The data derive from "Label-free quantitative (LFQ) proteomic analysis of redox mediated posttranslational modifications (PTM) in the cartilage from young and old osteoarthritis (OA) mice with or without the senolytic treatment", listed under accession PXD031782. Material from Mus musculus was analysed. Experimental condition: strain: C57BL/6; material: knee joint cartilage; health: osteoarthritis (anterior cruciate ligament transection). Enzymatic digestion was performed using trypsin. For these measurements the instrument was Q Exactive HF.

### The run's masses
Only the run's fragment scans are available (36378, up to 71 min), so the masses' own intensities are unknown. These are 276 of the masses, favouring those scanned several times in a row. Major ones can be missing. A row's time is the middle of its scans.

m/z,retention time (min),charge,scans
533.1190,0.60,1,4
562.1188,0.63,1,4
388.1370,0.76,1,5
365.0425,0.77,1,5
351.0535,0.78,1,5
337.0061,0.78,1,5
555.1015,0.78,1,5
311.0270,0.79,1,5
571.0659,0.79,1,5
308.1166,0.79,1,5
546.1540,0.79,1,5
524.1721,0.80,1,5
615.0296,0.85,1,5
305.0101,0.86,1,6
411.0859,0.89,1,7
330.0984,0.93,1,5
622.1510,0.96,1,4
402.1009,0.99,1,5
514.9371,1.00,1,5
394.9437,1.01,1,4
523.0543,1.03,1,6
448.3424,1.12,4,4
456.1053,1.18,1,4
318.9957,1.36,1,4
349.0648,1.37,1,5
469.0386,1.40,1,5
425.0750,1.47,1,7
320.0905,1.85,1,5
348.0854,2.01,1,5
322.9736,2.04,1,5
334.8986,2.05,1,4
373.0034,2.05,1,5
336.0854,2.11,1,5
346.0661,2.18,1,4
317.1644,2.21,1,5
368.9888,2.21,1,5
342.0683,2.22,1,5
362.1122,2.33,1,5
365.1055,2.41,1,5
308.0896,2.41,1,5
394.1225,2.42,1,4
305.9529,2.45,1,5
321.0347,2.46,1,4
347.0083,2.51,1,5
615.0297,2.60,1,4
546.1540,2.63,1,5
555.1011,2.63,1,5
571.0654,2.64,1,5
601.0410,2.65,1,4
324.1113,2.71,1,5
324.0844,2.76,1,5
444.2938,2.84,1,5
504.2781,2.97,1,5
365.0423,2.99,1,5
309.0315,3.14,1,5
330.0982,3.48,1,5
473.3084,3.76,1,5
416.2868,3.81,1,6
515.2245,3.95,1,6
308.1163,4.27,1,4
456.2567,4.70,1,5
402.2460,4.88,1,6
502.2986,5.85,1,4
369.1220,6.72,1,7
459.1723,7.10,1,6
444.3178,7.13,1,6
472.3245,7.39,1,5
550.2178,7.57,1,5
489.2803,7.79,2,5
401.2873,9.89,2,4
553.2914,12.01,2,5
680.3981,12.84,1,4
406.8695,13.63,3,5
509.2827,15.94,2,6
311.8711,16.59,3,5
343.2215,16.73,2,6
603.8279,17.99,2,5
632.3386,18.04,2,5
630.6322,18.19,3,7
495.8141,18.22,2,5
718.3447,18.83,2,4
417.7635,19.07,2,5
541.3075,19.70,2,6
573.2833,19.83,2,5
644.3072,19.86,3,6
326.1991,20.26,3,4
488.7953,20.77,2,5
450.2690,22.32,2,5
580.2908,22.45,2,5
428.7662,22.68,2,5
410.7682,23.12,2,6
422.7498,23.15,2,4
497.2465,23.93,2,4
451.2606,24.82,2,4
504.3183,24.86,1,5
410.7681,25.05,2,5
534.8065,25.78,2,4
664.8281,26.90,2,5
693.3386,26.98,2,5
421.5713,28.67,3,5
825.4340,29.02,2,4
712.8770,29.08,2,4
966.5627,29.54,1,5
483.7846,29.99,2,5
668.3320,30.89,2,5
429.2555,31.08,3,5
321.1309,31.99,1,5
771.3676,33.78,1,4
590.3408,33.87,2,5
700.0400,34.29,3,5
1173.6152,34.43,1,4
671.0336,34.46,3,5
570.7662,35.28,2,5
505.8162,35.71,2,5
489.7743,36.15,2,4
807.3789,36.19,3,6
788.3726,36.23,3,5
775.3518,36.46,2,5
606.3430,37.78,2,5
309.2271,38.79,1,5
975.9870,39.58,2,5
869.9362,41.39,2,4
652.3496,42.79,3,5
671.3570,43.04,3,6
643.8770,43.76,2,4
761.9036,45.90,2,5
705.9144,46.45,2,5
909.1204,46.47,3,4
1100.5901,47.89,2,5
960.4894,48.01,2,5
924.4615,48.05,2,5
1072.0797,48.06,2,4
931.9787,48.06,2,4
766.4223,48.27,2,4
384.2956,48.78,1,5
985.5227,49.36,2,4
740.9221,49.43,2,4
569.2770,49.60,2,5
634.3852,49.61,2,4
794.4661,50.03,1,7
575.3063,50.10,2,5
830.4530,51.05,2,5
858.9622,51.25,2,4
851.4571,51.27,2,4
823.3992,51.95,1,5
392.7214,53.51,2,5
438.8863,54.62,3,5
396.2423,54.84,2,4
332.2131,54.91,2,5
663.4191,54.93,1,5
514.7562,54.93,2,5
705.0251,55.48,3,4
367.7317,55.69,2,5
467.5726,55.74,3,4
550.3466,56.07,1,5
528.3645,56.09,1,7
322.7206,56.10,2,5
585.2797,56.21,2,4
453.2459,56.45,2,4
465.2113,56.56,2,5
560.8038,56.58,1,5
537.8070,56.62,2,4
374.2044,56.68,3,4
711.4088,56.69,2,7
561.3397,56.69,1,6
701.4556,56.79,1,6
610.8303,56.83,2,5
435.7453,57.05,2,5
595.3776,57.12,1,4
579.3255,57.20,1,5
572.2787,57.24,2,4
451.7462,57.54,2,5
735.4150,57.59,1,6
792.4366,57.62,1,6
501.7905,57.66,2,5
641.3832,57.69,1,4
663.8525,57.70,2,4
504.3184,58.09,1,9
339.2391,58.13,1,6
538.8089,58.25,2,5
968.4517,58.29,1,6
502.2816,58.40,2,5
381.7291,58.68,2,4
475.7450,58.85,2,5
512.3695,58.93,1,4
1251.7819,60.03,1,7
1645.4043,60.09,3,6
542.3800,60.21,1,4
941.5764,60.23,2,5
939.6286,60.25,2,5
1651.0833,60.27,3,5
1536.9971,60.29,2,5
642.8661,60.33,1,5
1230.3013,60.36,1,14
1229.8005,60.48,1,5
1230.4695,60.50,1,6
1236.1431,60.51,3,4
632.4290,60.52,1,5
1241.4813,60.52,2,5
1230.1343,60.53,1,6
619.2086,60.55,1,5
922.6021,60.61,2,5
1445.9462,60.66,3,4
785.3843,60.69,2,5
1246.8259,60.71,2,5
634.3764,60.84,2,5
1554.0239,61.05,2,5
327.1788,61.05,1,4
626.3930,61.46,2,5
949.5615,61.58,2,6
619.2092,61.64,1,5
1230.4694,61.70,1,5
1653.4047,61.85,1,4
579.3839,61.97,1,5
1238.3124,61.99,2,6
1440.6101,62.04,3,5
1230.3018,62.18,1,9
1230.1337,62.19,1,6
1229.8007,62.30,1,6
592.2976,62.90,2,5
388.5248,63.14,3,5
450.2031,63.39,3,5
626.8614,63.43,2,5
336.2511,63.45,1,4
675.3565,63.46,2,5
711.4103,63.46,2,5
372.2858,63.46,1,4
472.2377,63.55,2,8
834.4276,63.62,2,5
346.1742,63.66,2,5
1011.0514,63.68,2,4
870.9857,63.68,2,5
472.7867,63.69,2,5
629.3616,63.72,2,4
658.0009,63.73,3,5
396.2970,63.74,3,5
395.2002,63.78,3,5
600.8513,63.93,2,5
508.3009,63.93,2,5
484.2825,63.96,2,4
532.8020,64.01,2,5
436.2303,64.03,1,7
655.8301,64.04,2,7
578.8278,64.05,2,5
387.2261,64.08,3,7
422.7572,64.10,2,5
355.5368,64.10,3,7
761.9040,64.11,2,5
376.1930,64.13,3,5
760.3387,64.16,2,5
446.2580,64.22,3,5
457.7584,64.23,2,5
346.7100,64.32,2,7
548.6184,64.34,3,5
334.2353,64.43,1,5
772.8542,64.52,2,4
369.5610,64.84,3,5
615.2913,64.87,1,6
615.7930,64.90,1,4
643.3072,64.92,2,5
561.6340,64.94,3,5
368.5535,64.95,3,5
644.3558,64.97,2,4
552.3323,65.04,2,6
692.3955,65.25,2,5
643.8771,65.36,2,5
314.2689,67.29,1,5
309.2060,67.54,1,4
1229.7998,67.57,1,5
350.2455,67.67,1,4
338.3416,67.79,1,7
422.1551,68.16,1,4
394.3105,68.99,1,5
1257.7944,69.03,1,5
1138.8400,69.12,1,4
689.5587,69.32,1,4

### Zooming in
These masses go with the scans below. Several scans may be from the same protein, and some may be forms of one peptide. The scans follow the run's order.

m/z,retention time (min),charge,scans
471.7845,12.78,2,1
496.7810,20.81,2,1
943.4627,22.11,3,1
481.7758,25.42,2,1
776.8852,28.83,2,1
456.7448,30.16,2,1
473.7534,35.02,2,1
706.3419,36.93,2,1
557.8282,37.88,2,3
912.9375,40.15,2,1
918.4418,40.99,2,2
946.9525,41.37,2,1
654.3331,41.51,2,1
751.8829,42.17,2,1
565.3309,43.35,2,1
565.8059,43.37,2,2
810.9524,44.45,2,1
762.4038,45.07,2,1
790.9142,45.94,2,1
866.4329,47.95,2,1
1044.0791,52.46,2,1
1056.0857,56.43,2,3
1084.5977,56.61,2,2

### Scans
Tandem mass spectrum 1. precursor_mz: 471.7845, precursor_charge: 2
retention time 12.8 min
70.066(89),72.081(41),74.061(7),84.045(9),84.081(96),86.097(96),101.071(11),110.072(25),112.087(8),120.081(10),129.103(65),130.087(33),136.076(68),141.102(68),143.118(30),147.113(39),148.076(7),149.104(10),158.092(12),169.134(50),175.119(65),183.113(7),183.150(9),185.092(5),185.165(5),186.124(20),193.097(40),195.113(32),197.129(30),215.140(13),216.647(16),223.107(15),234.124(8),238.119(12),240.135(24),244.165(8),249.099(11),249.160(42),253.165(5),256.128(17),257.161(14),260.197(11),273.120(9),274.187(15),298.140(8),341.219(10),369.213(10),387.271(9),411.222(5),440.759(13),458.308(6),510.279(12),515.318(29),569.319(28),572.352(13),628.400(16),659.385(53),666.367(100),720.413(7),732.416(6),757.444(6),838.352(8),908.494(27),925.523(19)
Candidate peptides: {"[+57.0215]-KELPSALK": 0.90}
Protein: Annexin A2 (Anxa2, P07356)
Assigned peaks: immonium L/I (86.097), immonium K-NH3 (84.081), immonium P (70.066), y_1-H2O (129.103), y_5-H2O 2+ (249.160), y_1 (147.113), y_1-NH3 (130.087), y_5 (515.318), b_1 (186.124), internal PSA (256.128), y_6 (628.400), internal PSA-H2O (238.119), y_2 (260.197), internal LPSA (369.213), immonium E-H2O (84.045), b_2-NH3 (298.140), y_7 (757.444), b_3-NH3 (411.222)

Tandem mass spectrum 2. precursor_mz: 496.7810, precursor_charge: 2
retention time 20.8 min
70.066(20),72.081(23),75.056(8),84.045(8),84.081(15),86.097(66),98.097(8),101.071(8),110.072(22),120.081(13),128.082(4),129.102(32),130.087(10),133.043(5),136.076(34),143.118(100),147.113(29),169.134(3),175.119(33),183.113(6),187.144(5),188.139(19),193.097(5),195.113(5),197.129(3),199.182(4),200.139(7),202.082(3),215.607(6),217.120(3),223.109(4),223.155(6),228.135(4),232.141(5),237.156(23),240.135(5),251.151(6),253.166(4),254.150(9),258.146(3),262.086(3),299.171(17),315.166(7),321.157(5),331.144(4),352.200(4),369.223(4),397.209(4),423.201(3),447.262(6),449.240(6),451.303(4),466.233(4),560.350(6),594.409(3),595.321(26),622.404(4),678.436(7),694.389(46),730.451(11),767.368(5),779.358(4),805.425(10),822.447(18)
Candidate peptides: {"[+57.0215]-IQVVGTYR": 0.90}
Protein: DNA replication licensing factor MCM3 (Mcm3, P25206)
Assigned peaks: a_1 (143.118), immonium L/I (86.097), y_6 (694.389), immonium Y (136.076), y_1 (175.119), y_5 (595.321), immonium V (72.081), y_7 (822.447), b_2 (299.171), y_7-NH3 (805.425), immonium Q (101.071), immonium Q-NH3 (84.045), internal QV-CO (200.139), internal VGT-H2O (240.135), y_2-NH3 (321.157), internal QV (228.135), internal VGT (258.146)

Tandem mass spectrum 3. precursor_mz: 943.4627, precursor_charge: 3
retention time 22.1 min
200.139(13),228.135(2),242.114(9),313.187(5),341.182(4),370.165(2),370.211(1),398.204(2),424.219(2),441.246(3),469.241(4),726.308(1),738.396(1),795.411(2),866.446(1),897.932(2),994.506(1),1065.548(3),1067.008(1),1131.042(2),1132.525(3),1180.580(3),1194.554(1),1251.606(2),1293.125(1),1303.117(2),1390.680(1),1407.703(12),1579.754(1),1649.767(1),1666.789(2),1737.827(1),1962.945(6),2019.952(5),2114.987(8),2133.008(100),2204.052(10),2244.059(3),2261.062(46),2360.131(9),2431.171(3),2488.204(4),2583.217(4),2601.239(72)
Candidate peptides: {"IEEYISKQANVSEVM[+15.9949]GPVEAAPEYR via the M+3 peak": 0.25, "QSHGKSLEWIGYIYPNSGATSYNQK": 0.05}
More than one sequence is compatible with the scan.
Protein: U4/U6 small nuclear ribonucleoprotein Prp31 (Prpf31, Q8CCF0), if the peptide is right
Assigned peaks (top candidate): y_18 (1962.945), y_23 (2583.217), b_23 (2488.204), b_21-H2O (2244.059), b_16 2+ (897.932), b_15 (1737.827), y_15 (1649.767)

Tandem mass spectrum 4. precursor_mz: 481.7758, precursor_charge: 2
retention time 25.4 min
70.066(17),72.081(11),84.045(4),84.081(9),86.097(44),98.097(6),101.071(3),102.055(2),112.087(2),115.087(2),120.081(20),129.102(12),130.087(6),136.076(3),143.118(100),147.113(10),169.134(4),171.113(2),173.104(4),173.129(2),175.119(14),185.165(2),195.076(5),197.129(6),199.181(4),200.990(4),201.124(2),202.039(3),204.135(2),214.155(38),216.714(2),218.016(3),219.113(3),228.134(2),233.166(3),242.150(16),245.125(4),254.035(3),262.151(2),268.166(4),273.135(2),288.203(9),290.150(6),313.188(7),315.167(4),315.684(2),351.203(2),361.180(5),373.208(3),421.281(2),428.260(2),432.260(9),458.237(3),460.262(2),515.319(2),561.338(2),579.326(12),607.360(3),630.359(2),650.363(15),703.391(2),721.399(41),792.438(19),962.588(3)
Candidate peptides: {"[+57.0215]-LAAAFAVSR": 0.85}
Protein: Trifunctional enzyme subunit beta, mitochondrial (Hadhb, Q99JY0)
Assigned peaks: a_1 (143.118), immonium L/I (86.097), y_7 (721.399), a_2 (214.155), immonium F (120.081), y_8 (792.438), b_2 (242.150), y_6 (650.363), y_1 (175.119), y_5 (579.326), immonium V (72.081), y_4 (432.260), b_3 (313.188), internal AAF (290.150), y_2-NH3 (245.125), internal AF (219.113), b_1 (171.113), immonium R-NH3 (112.087), y_7-H2O (703.391), y_2 (262.151)

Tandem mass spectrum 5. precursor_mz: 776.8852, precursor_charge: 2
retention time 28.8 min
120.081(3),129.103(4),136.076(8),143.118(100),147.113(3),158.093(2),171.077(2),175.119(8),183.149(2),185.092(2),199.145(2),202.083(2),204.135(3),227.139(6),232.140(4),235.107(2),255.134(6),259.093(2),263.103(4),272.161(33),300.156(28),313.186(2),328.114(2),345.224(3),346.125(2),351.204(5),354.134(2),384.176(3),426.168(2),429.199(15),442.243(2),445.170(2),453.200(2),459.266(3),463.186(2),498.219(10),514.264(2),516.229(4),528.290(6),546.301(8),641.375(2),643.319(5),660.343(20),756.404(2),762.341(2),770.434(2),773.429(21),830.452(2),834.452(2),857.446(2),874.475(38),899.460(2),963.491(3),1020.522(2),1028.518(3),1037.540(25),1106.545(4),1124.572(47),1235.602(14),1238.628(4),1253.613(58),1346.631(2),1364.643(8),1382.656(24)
Candidate peptides: {"[+57.0215]-IEESYTLNSNLGR": 0.85}
Protein: Leukocyte elastase inhibitor A (Serpinb1a, Q9D154)
Assigned peaks: a_1 (143.118), y_11 (1253.613), y_10 (1124.572), y_8 (874.475), a_2 (272.161), b_2 (300.156), y_9 (1037.540), y_12 (1382.656), y_7 (773.429), y_6 (660.343), b_3 (429.199), y_11-H2O (1235.602), b_4-H2O (498.219), y_12-H2O (1364.643), y_1 (175.119), y_5 (546.301), immonium Y (136.076), y_5-H2O (528.290), y_6-NH3 (643.319), b_4 (516.229), y_2 (232.140), y_3 (345.224), y_4 (459.266), y_8-NH3 (857.446), internal NS (202.083), y_4-NH3 (442.243), internal EES (346.125), internal EES-H2O (328.114), y_7-NH3 (756.404), internal EE (259.093), y_1-NH3 (158.093)

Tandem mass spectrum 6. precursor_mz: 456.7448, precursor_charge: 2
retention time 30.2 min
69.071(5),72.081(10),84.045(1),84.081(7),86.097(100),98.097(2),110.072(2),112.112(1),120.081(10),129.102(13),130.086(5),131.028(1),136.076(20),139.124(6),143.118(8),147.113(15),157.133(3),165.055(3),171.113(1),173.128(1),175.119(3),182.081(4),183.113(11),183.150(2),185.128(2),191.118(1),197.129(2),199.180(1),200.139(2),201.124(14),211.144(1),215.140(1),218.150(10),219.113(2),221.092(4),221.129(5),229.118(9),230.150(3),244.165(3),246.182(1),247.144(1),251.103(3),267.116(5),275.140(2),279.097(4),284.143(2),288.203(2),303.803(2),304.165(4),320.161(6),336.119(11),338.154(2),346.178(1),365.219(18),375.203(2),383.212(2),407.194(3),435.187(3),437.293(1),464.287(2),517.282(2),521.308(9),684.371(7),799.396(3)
Candidate peptides: {"IDYGVFAK": 0.99}
Protein: Osteomodulin (Omd, O35103)
Assigned peaks: immonium L/I (86.097), immonium Y (136.076), y_3 (365.219), y_1 (147.113), a_2 (201.124), y_1-H2O (129.102), internal DYG (336.119), immonium V (72.081), y_2 (218.150), immonium F (120.081), y_5 (521.308), b_2 (229.118), y_6 (684.371), immonium K-NH3 (84.081), internal YGV (320.161), y_1-NH3 (130.086), internal DY (279.097), internal GVF (304.165), internal YG (221.092), y_7 (799.396), internal DYGV (435.187), internal DY-CO (251.103), y_4 (464.287), internal GVFA (375.203), y_2-H2O (200.139), internal FA (219.113), internal VF (247.144), internal FA-CO (191.118)

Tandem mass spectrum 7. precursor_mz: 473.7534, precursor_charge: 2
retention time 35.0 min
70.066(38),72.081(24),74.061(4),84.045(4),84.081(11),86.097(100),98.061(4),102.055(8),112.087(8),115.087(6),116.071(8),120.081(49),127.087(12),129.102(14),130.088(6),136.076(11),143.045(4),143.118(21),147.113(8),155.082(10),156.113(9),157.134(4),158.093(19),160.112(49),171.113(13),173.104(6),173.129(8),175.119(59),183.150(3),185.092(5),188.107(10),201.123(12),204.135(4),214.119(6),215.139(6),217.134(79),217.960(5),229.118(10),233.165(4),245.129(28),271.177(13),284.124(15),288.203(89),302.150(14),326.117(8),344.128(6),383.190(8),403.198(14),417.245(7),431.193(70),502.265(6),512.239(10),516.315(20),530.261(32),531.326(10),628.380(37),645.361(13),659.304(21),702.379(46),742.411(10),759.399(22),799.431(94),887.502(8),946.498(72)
Candidate peptides: {"PGFEDIIR": 0.60}
Assigned peaks: immonium L/I (86.097), y_2 (288.203), p (946.498), b_4 (431.193), y_1 (175.119), immonium F (120.081), immonium P (70.066), b_6 (659.304), y_4 (516.315), y_1-NH3 (158.093), a_4 (403.198), b_3 (302.150), y_2-NH3 (271.177), y_5 (645.361), a_2 (127.087), b_2 (155.082), immonium R-NH3 (112.087), immonium E (102.055), immonium E-H2O (84.045)

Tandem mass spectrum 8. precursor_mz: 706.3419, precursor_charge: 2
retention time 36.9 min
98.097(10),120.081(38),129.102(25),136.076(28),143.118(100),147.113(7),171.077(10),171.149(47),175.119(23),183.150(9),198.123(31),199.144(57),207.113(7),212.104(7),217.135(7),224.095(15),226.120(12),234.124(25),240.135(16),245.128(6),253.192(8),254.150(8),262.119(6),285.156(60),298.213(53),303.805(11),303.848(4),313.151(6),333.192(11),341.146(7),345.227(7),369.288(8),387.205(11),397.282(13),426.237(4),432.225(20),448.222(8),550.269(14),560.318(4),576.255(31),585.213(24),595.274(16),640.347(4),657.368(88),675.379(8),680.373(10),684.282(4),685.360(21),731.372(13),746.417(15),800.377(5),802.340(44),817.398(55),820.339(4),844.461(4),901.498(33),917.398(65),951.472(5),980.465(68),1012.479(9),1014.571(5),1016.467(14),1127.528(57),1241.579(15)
Candidate peptides: {"[+57.0215]-INFYC[+57.0215]PGSALGR": 0.85}
Protein: FACT complex subunit SPT16 (Supt16h, Q920B9)
Assigned peaks: a_1 (143.118), y_7 (657.368), y_9 (980.465), b_2 (285.156), y_10 (1127.528), y_8 (817.398), immonium F (120.081), immonium Y (136.076), internal NF-CO (234.124), internal NFYC[+57.0215] (585.213), y_1 (175.119), b_3 (432.225), y_11 (1241.579), y_3 (345.227), internal PGSA (313.151), internal NF (262.119), y_8-NH3 (800.377), y_6 (560.318), y_7-NH3 (640.347), internal PGSAL (426.237)

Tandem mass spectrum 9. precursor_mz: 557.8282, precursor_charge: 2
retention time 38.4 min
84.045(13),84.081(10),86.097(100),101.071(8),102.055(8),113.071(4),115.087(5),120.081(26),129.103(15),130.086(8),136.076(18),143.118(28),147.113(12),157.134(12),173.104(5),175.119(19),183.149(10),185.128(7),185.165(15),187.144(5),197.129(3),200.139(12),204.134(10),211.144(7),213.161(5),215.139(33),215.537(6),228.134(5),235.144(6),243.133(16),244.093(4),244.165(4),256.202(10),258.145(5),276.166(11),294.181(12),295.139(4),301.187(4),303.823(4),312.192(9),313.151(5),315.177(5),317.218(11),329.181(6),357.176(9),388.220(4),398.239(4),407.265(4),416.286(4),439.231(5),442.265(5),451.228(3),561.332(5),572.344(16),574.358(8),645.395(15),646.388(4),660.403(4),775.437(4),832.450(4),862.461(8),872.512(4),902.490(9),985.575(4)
Candidate peptides: {"IENIASAVLGK": 0.99}
Protein: 5'-3' exoribonuclease 1 (Xrn1, P97789)
Assigned peaks: immonium L/I (86.097), a_2 (215.139), b_2 (243.133), y_7 (645.395), y_1-H2O (129.103), immonium E-H2O (84.045), y_1 (147.113), y_3 (317.218), immonium K-NH3 (84.081), y_2 (204.134), b_3 (357.176), immonium E (102.055), y_1-NH3 (130.086), y_6 (574.358), a_3 (329.181), internal SAV (258.145), y_5 2+ (244.165), y_9 (872.512), y_4 (416.286)

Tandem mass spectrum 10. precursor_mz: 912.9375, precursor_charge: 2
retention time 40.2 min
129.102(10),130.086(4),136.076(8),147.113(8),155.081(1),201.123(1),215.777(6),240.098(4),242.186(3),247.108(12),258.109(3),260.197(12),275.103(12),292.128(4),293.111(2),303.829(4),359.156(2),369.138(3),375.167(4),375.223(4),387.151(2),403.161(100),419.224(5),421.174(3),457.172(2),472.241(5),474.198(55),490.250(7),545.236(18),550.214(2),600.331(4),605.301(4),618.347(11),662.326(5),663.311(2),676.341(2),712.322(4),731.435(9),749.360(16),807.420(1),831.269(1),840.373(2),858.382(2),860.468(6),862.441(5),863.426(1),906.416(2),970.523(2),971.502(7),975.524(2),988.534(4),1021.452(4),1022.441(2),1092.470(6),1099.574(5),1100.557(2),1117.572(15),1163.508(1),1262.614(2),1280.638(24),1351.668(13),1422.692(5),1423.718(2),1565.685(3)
Candidate peptides: {"[-17.0265]-QYQAAYEQELKDDLK": 0.99}
Protein: Annexin A3 (Anxa3, O35639)
Assigned peaks: b_3 (403.161), b_4 (474.198), y_10 (1280.638), b_5 (545.236), y_9 (1117.572), y_11 (1351.668), y_2 (260.197), b_2 (275.103), a_2 (247.108), y_5 (618.347), y_1-H2O (129.102), y_6 (731.435), y_1 (147.113), immonium Y (136.076), y_8-NH3 (971.502), y_4 (490.250), y_7 (860.468), y_4-H2O (472.241), y_9-H2O (1099.574), y_1-NH3 (130.086), internal YQ (292.128), y_3 (375.223), y_8 (988.534), a_3 (375.167), y_5-H2O (600.331), internal EQ-H2O (240.098), internal EQ (258.109), internal YEQ (421.174), y_2-H2O (242.186), b_13 (1565.685), internal EQE-H2O (369.138), y_9-NH3 (1100.557), internal YE (293.111), internal EQE (387.151), y_11 2+ (676.341), y_8-H2O (970.523), b_4-NH3 (457.172), internal YEQE (550.214), y_10-H2O (1262.614), internal KDD (359.156)

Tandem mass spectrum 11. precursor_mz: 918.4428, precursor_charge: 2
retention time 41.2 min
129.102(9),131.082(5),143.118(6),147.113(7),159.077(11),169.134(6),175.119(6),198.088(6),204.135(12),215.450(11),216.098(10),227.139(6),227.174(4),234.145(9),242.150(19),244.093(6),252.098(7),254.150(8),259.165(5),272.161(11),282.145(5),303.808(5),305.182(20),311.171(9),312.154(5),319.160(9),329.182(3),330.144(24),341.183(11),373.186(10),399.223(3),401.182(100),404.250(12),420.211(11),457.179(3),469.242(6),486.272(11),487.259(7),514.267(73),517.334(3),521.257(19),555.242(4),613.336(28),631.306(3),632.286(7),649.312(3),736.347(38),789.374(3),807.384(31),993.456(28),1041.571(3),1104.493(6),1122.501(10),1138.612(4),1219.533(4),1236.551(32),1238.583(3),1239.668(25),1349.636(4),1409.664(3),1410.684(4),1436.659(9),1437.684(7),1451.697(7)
Candidate peptides: {"SALQSINEWASQTTDGK": 0.99}
Protein: Serpin H1 (Serpinh1, P19324)
Assigned peaks: y_7 (736.347), y_11 (1236.551), y_8 (807.384), y_9 (993.456), y_5 (521.257), y_2 (204.135), y_4 (420.211), b_2 (159.077), b_3 (272.161), y_10 (1122.501), y_3 (319.160), y_1-H2O (129.102), y_13 (1436.659), internal LQS-H2O (311.171), b_3-H2O (254.150), y_1 (147.113), y_6-NH3 (632.286), b_5-H2O (469.242), y_10-H2O (1104.493), a_2 (131.082), y_11-NH3 (1219.533), y_12 (1349.636), internal LQS (329.182), y_6 (649.312), y_8-H2O (789.374), y_6-H2O (631.306)

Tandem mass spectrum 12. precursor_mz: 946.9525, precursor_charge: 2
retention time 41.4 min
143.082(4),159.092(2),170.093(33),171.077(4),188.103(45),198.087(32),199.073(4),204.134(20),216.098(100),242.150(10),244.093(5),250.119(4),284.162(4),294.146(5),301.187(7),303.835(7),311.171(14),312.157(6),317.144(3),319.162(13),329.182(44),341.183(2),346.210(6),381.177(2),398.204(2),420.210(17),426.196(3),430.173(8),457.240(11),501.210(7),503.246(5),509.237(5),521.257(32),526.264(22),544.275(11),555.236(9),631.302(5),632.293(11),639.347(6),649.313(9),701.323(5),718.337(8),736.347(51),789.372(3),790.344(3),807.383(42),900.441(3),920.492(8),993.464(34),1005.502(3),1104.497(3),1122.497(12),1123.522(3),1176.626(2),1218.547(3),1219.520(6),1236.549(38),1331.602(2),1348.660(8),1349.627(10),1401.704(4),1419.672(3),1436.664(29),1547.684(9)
Compared with scan 11, the neutral mass is about 57.02 Da heavier. Recurring here: scan 11's y_6, y_7, y_8, y_9, y_10, y_11, y_12 and y_13. Shifted by that mass: scan 11's b_2 to 216.098, b_3 to 329.182.
Candidate peptides: {"[+57.0215]-SALQSINEWASQTTDGK": 0.70}
Protein: Serpin H1 (Serpinh1, P19324), if the peptide is right
Assigned peaks: b_2 (216.098), y_7 (736.347), a_2 (188.103), b_3 (329.182), y_8 (807.383), y_11 (1236.549), y_9 (993.464), b_2-H2O (198.087), y_5 (521.257), y_13 (1436.664), b_5-H2O (526.264), y_2 (204.134), y_4 (420.210), b_3-H2O (311.171), y_3 (319.162), y_10 (1122.497), b_5 (544.275), b_4 (457.240), y_6-NH3 (632.293), internal LQ (242.150), y_12 (1349.627), y_6 (649.313), y_14-NH3 (1547.684), y_7-H2O (718.337), internal NEW (430.173), a_3 (301.187), internal NEWA (501.210), y_11-NH3 (1219.520), b_6-H2O (639.347), internal NE (244.093), y_5-H2O (503.246), y_6-H2O (631.302), y_10-H2O (1104.497), b_8 (900.441), internal SQT (317.144), y_11-H2O (1218.547), y_8-H2O (789.372), immonium W (159.092)

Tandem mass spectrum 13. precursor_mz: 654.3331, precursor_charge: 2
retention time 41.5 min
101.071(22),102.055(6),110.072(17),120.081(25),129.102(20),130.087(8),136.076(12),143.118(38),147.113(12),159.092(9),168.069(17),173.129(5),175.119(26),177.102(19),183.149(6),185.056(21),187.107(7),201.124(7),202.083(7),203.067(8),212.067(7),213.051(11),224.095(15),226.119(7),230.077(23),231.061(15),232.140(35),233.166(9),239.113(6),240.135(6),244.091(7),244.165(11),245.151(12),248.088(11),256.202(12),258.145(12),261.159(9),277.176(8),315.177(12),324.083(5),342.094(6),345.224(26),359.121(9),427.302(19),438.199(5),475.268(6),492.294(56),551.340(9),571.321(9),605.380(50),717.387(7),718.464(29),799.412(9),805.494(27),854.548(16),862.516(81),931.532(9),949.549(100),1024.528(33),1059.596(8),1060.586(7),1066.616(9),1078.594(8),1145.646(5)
Candidate peptides: {"DNQ[+0.9840]SGSLLFIGR": 0.95}
Protein: Serpin H1 (Serpinh1, P19324)
Assigned peaks: y_9 (949.549), y_8 (862.516), y_4 (492.294), y_5 (605.380), y_2 (232.140), y_6 (718.464), y_7 (805.494), y_3 (345.224), y_1 (175.119), immonium F (120.081), b_2 (230.077), internal GSL (258.145), b_2-NH3 (213.051), internal LF (261.159), y_9-H2O (931.532), b_3 (359.121), internal LF-CO (233.166), y_10 (1078.594), internal NQ[+0.9840] (244.091), internal SL (201.124), y_10-H2O (1060.586), a_2 (202.083), b_2-H2O (212.067), b_3-NH3 (342.094), internal GSL-H2O (240.135), internal SL-CO (173.129)

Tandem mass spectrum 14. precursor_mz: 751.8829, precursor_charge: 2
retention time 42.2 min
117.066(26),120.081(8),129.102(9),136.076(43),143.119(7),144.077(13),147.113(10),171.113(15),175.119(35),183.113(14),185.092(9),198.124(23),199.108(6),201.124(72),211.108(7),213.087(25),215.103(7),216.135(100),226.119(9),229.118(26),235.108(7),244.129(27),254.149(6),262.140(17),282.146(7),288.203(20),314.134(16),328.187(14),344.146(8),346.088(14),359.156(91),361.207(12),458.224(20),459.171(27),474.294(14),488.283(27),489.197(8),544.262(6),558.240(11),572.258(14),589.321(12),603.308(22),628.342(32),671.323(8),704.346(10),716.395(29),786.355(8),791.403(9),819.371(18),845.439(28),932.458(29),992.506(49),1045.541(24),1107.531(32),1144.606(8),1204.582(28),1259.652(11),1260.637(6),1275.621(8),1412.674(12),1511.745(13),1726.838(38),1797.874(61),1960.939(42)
Candidate peptides: {"[+57.0215]-SVDVILDDDLVDK": 0.70}
Protein: DNA replication licensing factor MCM3 (Mcm3, P25206), if the peptide is right
Assigned peaks: a_2 (216.135), b_3 (359.156), y_8 (932.458), b_2 (244.129), internal LDDD (459.171), a_1 (117.066), y_9 (1045.541), b_4 (458.224), y_7 (819.371), y_2 (262.140), internal DDD (346.088), internal DVI (328.187), y_4 (474.294), y_3 (361.207), y_5 (589.321), y_6 (704.346), y_1 (147.113), b_2-H2O (226.119), y_1-H2O (129.102), internal LDD (344.146), y_10 (1144.606)

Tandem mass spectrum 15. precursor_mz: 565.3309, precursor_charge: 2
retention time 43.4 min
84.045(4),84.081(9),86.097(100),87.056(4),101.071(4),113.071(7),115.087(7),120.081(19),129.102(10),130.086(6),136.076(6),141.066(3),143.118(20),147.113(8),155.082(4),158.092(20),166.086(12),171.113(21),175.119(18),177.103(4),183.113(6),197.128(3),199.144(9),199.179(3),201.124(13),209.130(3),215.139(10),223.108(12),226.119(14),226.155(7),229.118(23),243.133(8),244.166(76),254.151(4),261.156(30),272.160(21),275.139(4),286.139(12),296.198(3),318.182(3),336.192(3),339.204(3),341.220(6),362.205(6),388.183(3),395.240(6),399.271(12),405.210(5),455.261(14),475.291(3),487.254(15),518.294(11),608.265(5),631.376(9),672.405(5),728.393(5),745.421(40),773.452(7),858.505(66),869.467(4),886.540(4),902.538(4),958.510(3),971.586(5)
Candidate peptides: {"[+57.0215]-TLINILTER": 0.85}
Protein: Annexin A3 (Anxa3, O35639)
Assigned peaks: immonium L/I (86.097), a_2 (244.166), y_7 (858.505), y_6 (745.421), b_2 (272.160), y_1-NH3 (158.092), y_1 (175.119), y_4 (518.294), internal LT (215.139), y_5 (631.376), internal LIN (341.220), y_3 (405.210), y_8 (971.586), y_6-NH3 (728.393), b_2-H2O (254.151), immonium E-H2O (84.045), immonium N (87.056), y_3-NH3 (388.183), internal LT-H2O (197.128)

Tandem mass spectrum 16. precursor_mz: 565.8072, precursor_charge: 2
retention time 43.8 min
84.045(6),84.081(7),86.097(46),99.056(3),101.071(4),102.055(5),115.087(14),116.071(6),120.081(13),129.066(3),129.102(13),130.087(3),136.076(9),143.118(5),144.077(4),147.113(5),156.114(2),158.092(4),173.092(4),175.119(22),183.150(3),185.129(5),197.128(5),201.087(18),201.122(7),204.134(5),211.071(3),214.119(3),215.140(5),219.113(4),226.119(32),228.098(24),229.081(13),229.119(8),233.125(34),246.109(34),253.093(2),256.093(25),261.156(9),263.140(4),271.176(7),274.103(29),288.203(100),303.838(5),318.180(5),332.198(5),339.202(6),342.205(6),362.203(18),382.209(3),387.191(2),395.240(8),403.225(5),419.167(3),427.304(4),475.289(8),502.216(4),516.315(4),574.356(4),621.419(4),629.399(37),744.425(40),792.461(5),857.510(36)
Candidate peptides: {"[+57.0215]-SELDLLDIR": 0.50, "[+57.0215]-SEIDLLDIR": 0.25}
Leucine and isoleucine cannot be told apart here.
Protein: Annexin A3 (Anxa3, O35639) (or a close relative), if the peptide is right
Assigned peaks (top candidate): y_2 (288.203), immonium L/I (86.097), y_6 (744.425), y_5 (629.399), y_7 (857.510), a_2 (246.109), b_2 (274.103), b_2-H2O (256.093), y_1 (175.119), internal LD (229.119), internal LD-CO (201.122), y_2-NH3 (271.176), internal LDL (342.205), immonium E-H2O (84.045), immonium E (102.055), y_4 (516.315), y_1-NH3 (158.092), b_4 (502.216), b_3 (387.191)

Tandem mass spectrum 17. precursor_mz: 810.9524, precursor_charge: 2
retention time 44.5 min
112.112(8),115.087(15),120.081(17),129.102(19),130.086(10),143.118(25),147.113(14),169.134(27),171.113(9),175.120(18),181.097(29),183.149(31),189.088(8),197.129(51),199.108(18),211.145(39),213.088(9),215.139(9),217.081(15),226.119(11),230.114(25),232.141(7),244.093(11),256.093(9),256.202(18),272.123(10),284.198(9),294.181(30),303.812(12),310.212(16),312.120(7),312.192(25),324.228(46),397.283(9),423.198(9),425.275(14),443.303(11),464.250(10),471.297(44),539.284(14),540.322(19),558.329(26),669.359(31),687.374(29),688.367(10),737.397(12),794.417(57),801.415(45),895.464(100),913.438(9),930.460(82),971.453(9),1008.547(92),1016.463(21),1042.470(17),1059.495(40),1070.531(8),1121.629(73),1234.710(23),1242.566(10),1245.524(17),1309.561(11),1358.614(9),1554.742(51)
Candidate peptides: {"STPTLLLTGTQLYGR": 0.98}
Protein: Integrin alpha-IIb (Itga2b, Q9QUM0)
Assigned peaks: y_8 (895.464), y_9 (1008.547), y_10 (1121.629), y_7 (794.417), internal PTL-H2O (294.181), internal PTL (312.192), y_11 (1234.710), y_1 (175.120), internal PTLL (425.275), y_6 (737.397), b_2 (189.088), y_2 (232.141)

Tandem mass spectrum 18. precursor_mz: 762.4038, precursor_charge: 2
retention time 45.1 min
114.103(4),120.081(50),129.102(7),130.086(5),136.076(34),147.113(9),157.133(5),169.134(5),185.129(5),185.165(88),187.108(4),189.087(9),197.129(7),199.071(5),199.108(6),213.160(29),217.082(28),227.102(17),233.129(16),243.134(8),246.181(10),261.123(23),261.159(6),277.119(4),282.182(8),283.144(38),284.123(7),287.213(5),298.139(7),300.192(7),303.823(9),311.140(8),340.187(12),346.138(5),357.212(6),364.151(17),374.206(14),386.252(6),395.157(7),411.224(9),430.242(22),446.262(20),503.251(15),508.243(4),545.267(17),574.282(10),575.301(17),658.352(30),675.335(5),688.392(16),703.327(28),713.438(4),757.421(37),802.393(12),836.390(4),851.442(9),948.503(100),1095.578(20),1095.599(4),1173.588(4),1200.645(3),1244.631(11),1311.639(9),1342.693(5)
Candidate peptides: {"LVSEFPYIEAEVK": 0.99}
Protein: Glycerol-3-phosphate dehydrogenase, mitochondrial (Gpd2, Q64521)
Assigned peaks: y_8 (948.503), a_2 (185.165), immonium F (120.081), immonium Y (136.076), b_2 (213.160), internal PYIEAE (703.327), internal SE (217.082), internal PY (261.123), y_4 (446.262), y_9 (1095.578), y_5 (575.301), internal SEF (364.151), y_6 (688.392), internal PY-CO (233.129), internal PYIE (503.251), internal PYI (374.206), y_2 (246.181), y_11 (1311.639), internal SE-CO (189.087), y_1 (147.113), b_4-H2O (411.224), y_7 (851.442), internal IE (243.134), b_3-H2O (282.182), b_3 (300.192), y_1-H2O (129.102), y_3-H2O (357.212), y_1-NH3 (130.086), internal SEF-H2O (346.138), internal SE-H2O (199.071), internal VS (187.108), internal EF (277.119)

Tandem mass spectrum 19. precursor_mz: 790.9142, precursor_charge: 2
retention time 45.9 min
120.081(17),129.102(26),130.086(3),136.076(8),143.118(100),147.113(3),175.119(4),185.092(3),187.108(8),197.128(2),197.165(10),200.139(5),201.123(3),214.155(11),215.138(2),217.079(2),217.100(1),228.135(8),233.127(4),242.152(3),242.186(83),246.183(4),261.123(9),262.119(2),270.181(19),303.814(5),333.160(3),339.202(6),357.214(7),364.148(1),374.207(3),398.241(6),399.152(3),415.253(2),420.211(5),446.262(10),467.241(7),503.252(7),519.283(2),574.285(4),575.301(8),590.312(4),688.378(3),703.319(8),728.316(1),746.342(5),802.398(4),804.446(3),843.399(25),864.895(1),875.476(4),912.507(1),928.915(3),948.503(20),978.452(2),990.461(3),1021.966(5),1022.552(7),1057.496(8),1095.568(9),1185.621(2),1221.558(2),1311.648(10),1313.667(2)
Relative to scan 18, the neutral mass is about 57.02 Da heavier. Shared peaks include scan 18's y_1, y_2, y_4, y_5, y_6, y_8, y_9 and y_11. Shifted by that mass: that scan's b_2 to 270.181, b_3 to 357.214.
Candidate peptides: {"[+57.0215]-LVSEFPYIEAEVK": 0.75}
Protein: Glycerol-3-phosphate dehydrogenase, mitochondrial (Gpd2, Q64521), if the peptide is right
Assigned peaks: a_1 (143.118), a_2 (242.186), y_1-H2O (129.102), y_8 (948.503), b_2 (270.181), immonium F (120.081), y_4 (446.262), y_11 (1311.648), internal PY (261.123), y_9 (1095.568), internal VS (187.108), immonium Y (136.076), y_5 (575.301), b_3 (357.214), internal PYIE (503.252), b_3-H2O (339.202), internal PY-CO (233.127), y_2 (246.183), internal PYIEA (574.285), y_6 (688.378), internal PYI (374.207), y_1 (147.113), y_1-NH3 (130.086), internal SEF (364.148)

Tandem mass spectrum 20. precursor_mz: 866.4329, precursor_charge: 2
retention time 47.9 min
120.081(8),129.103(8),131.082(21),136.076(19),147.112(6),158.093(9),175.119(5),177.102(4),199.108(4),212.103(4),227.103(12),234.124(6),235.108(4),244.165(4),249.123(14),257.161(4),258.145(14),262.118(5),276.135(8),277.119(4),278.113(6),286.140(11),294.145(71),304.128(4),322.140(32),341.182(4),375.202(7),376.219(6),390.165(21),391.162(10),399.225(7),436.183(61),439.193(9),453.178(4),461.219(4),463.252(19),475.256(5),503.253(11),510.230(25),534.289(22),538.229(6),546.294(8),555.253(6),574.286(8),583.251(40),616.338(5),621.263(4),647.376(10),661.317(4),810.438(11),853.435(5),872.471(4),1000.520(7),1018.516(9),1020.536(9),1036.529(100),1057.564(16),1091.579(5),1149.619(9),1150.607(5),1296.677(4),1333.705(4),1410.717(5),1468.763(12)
Candidate peptides: {"[+57.0215]-TYNFLPEYLASTQK": 0.75}
Protein: Leukocyte elastase inhibitor A (Serpinb1a, Q9D154), if the peptide is right
Assigned peaks: y_9 (1036.529), a_2 (294.145), b_3 (436.183), b_4 (583.251), b_2 (322.140), y_5 (534.289), internal PEY (390.165), a_1 (131.082), y_4 (463.252), immonium Y (136.076), y_2-NH3 (258.145), internal PE (227.103), y_7 (810.438), internal LPEY (503.253), y_6 (647.376), y_10 (1149.619), y_9-H2O (1018.516), y_1-H2O (129.103), internal PEYLA (574.286), immonium F (120.081), internal NFL (375.202), internal YN (278.113), y_3 (376.219), a_4 (555.253), y_1 (147.112), internal NF-CO (234.124), y_12 (1410.717), internal NF (262.118), y_11 (1296.677), internal PEYLAS (661.317), b_2-H2O (304.128), internal PE-CO (199.108), y_2-H2O (257.161)

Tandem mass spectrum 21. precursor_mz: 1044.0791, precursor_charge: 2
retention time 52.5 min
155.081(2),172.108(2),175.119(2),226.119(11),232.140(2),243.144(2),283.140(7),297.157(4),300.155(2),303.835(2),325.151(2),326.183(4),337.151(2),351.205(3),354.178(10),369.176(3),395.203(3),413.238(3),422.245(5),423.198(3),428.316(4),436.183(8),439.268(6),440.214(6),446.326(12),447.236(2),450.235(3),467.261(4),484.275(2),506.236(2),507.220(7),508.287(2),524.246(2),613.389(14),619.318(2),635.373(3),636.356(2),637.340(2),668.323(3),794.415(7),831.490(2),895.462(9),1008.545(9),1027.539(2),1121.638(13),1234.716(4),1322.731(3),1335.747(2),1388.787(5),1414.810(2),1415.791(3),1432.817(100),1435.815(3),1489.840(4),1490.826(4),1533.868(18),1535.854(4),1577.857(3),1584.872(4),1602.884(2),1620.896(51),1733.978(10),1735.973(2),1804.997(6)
Relative to scan 17, this peptide measures about 466.25 Da heavier. The peaks in common include that scan's y_1, y_2, y_7, y_8, y_9, y_10 and y_11.
Candidate peptides: {"GPQALSTPTLLLTGTQLYGR": 0.99}
Protein: Integrin alpha-IIb (Itga2b, Q9QUM0)
Assigned peaks: y_13 (1432.817), y_15 (1620.896), y_14 (1533.868), y_10 (1121.638), internal PQ (226.119), b_4 (354.178), y_16 (1733.978), y_9 (1008.545), y_8 (895.462), b_3 (283.140), y_7 (794.415), a_5 (439.268), internal PQA (297.157), a_4 (326.183), y_11 (1234.716), b_5 (467.261), y_13-NH3 (1415.791), b_5-NH3 (450.235), y_3 (395.203), internal TPTL (413.238), b_4-NH3 (337.151), y_1 (175.119), y_13-H2O (1414.810), y_15-H2O (1602.884), b_2 (155.081), internal TPT (300.155), y_2 (232.140), y_5-NH3 (619.318), y_4 (508.287)

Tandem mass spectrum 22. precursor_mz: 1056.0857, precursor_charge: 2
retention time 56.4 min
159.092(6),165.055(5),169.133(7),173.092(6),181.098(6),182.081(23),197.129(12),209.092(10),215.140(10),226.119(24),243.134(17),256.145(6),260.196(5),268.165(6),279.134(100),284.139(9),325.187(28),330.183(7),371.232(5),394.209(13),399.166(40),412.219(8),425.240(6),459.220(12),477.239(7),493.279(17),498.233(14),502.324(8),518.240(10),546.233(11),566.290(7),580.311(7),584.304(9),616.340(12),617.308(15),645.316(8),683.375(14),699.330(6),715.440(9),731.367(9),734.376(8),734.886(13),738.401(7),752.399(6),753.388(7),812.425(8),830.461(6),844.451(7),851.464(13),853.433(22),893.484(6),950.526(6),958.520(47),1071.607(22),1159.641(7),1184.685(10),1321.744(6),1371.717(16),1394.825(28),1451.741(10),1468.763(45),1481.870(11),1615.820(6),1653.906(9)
Candidate peptides: {"LTATAGDSPLLIGADNVLELK": 0.99}
Protein: Integrin alpha-IIb (Itga2b, Q9QUM0)
Assigned peaks: y_9 (958.520), y_13 (1394.825), y_10 (1071.607), b_2-H2O (197.129), y_14 (1481.870), y_11 (1184.685), b_2 (215.140), y_16 (1653.906), y_6 (715.440), y_4 (502.324), b_3-H2O (268.165), b_8-H2O (699.330), y_7 (830.461), y_3-H2O (371.232), y_2 (260.196)
Likely also present: VPWDFPPDTTLLDLQNNK [z=2] - b_4 (498.233), y_5 (616.340), y_6 (731.367), y_7 (844.451), y_12 (1371.717), y_13 (1468.763)

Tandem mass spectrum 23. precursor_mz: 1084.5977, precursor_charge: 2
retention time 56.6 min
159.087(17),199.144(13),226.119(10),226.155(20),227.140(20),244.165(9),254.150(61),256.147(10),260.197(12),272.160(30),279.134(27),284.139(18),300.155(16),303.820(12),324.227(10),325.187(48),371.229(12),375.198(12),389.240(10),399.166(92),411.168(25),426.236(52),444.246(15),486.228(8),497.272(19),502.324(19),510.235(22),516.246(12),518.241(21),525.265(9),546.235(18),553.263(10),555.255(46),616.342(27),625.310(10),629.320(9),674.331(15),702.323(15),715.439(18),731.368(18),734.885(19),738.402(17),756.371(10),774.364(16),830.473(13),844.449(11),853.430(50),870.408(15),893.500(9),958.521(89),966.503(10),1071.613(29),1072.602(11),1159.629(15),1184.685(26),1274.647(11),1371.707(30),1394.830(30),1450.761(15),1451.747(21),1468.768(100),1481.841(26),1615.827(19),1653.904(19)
Against scan 22, the neutral mass is about 57.02 Da heavier. Shared peaks include scan 22's y_6, y_7, y_9, y_10, y_11, y_13, y_14 and y_16. Shifted by that mass: scan 22's b_2 to 272.160.
Candidate peptides: {"[+57.0215]-LTATAGDSPLLIGADNVLELK": 0.75}
Protein: Integrin alpha-IIb (Itga2b, Q9QUM0), if the peptide is right
Assigned peaks: y_9 (958.521), b_2-H2O (254.150), b_4-H2O (426.236), b_3-H2O (325.187), b_2 (272.160), y_13 (1394.830), y_10 (1071.613), y_11 (1184.685), y_14 (1481.841), b_5-H2O (497.272), y_16 (1653.904), y_4 (502.324), y_6 (715.439), b_8 (774.364), b_4 (444.246), y_7 (830.473), y_2 (260.197), y_3-H2O (371.229), y_3 (389.240), b_10-H2O (966.503), internal PLL (324.227), a_2 (244.165)

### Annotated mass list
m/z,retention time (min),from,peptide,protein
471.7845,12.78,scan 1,[+57.0215]-KELPSALK,Anxa2
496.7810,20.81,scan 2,[+57.0215]-IQVVGTYR,Mcm3
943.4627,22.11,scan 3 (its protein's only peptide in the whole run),IEEYISKQANVSEVM[+15.9949]GPVEAAPEYR via the M+3 peak (only a guess),"Prpf31, if the peptide is right (rests on one peptide)"
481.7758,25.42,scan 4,[+57.0215]-LAAAFAVSR,Hadhb
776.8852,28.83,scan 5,[+57.0215]-IEESYTLNSNLGR,Serpinb1a
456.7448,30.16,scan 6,IDYGVFAK,Omd
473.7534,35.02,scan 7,PGFEDIIR (uncertain),-
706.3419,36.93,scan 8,[+57.0215]-INFYC[+57.0215]PGSALGR,Supt16h
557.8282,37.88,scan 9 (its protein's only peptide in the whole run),IENIASAVLGK,Xrn1 (rests on one peptide)
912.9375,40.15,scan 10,[-17.0265]-QYQAAYEQELKDDLK,Anxa3
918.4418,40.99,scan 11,SALQSINEWASQTTDGK,Serpinh1
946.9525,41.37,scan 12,[+57.0215]-SALQSINEWASQTTDGK (uncertain),"Serpinh1, if the peptide is right"
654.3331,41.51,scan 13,DNQ[+0.9840]SGSLLFIGR,Serpinh1
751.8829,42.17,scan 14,[+57.0215]-SVDVILDDDLVDK (uncertain),"Mcm3, if the peptide is right"
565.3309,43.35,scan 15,[+57.0215]-TLINILTER,Anxa3
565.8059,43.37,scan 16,[+57.0215]-SELDLLDIR (only a guess),"Anxa3 (or a close relative), if the peptide is right"
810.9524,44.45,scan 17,STPTLLLTGTQLYGR,Itga2b
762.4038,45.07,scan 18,LVSEFPYIEAEVK,Gpd2
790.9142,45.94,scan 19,[+57.0215]-LVSEFPYIEAEVK (uncertain),"Gpd2, if the peptide is right"
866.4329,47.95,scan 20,[+57.0215]-TYNFLPEYLASTQK (uncertain),"Serpinb1a, if the peptide is right"
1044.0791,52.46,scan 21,GPQALSTPTLLLTGTQLYGR,Itga2b
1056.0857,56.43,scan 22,LTATAGDSPLLIGADNVLELK,Itga2b
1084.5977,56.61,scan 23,[+57.0215]-LTATAGDSPLLIGADNVLELK (uncertain),"Itga2b, if the peptide is right"

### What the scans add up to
- Scans 10 and 15: 2 peptides of Annexin A3 (Anxa3, O35639). These scans cover residues 40-48 and 59-73 of its 323 residues. Scan 16 may belong here too.
- Scans 11 and 13: 2 peptides of Serpin H1 (Serpinh1, P19324). These scans cover residues 167-183 and 393-404 of its 417 residues. Scan 12 may belong here too.
- Scans 17, 21 and 22: 3 peptides of Integrin alpha-IIb (Itga2b, Q9QUM0). These scans cover residues 366-385 and 644-664 of its 1033 residues. Scan 23 may belong here too.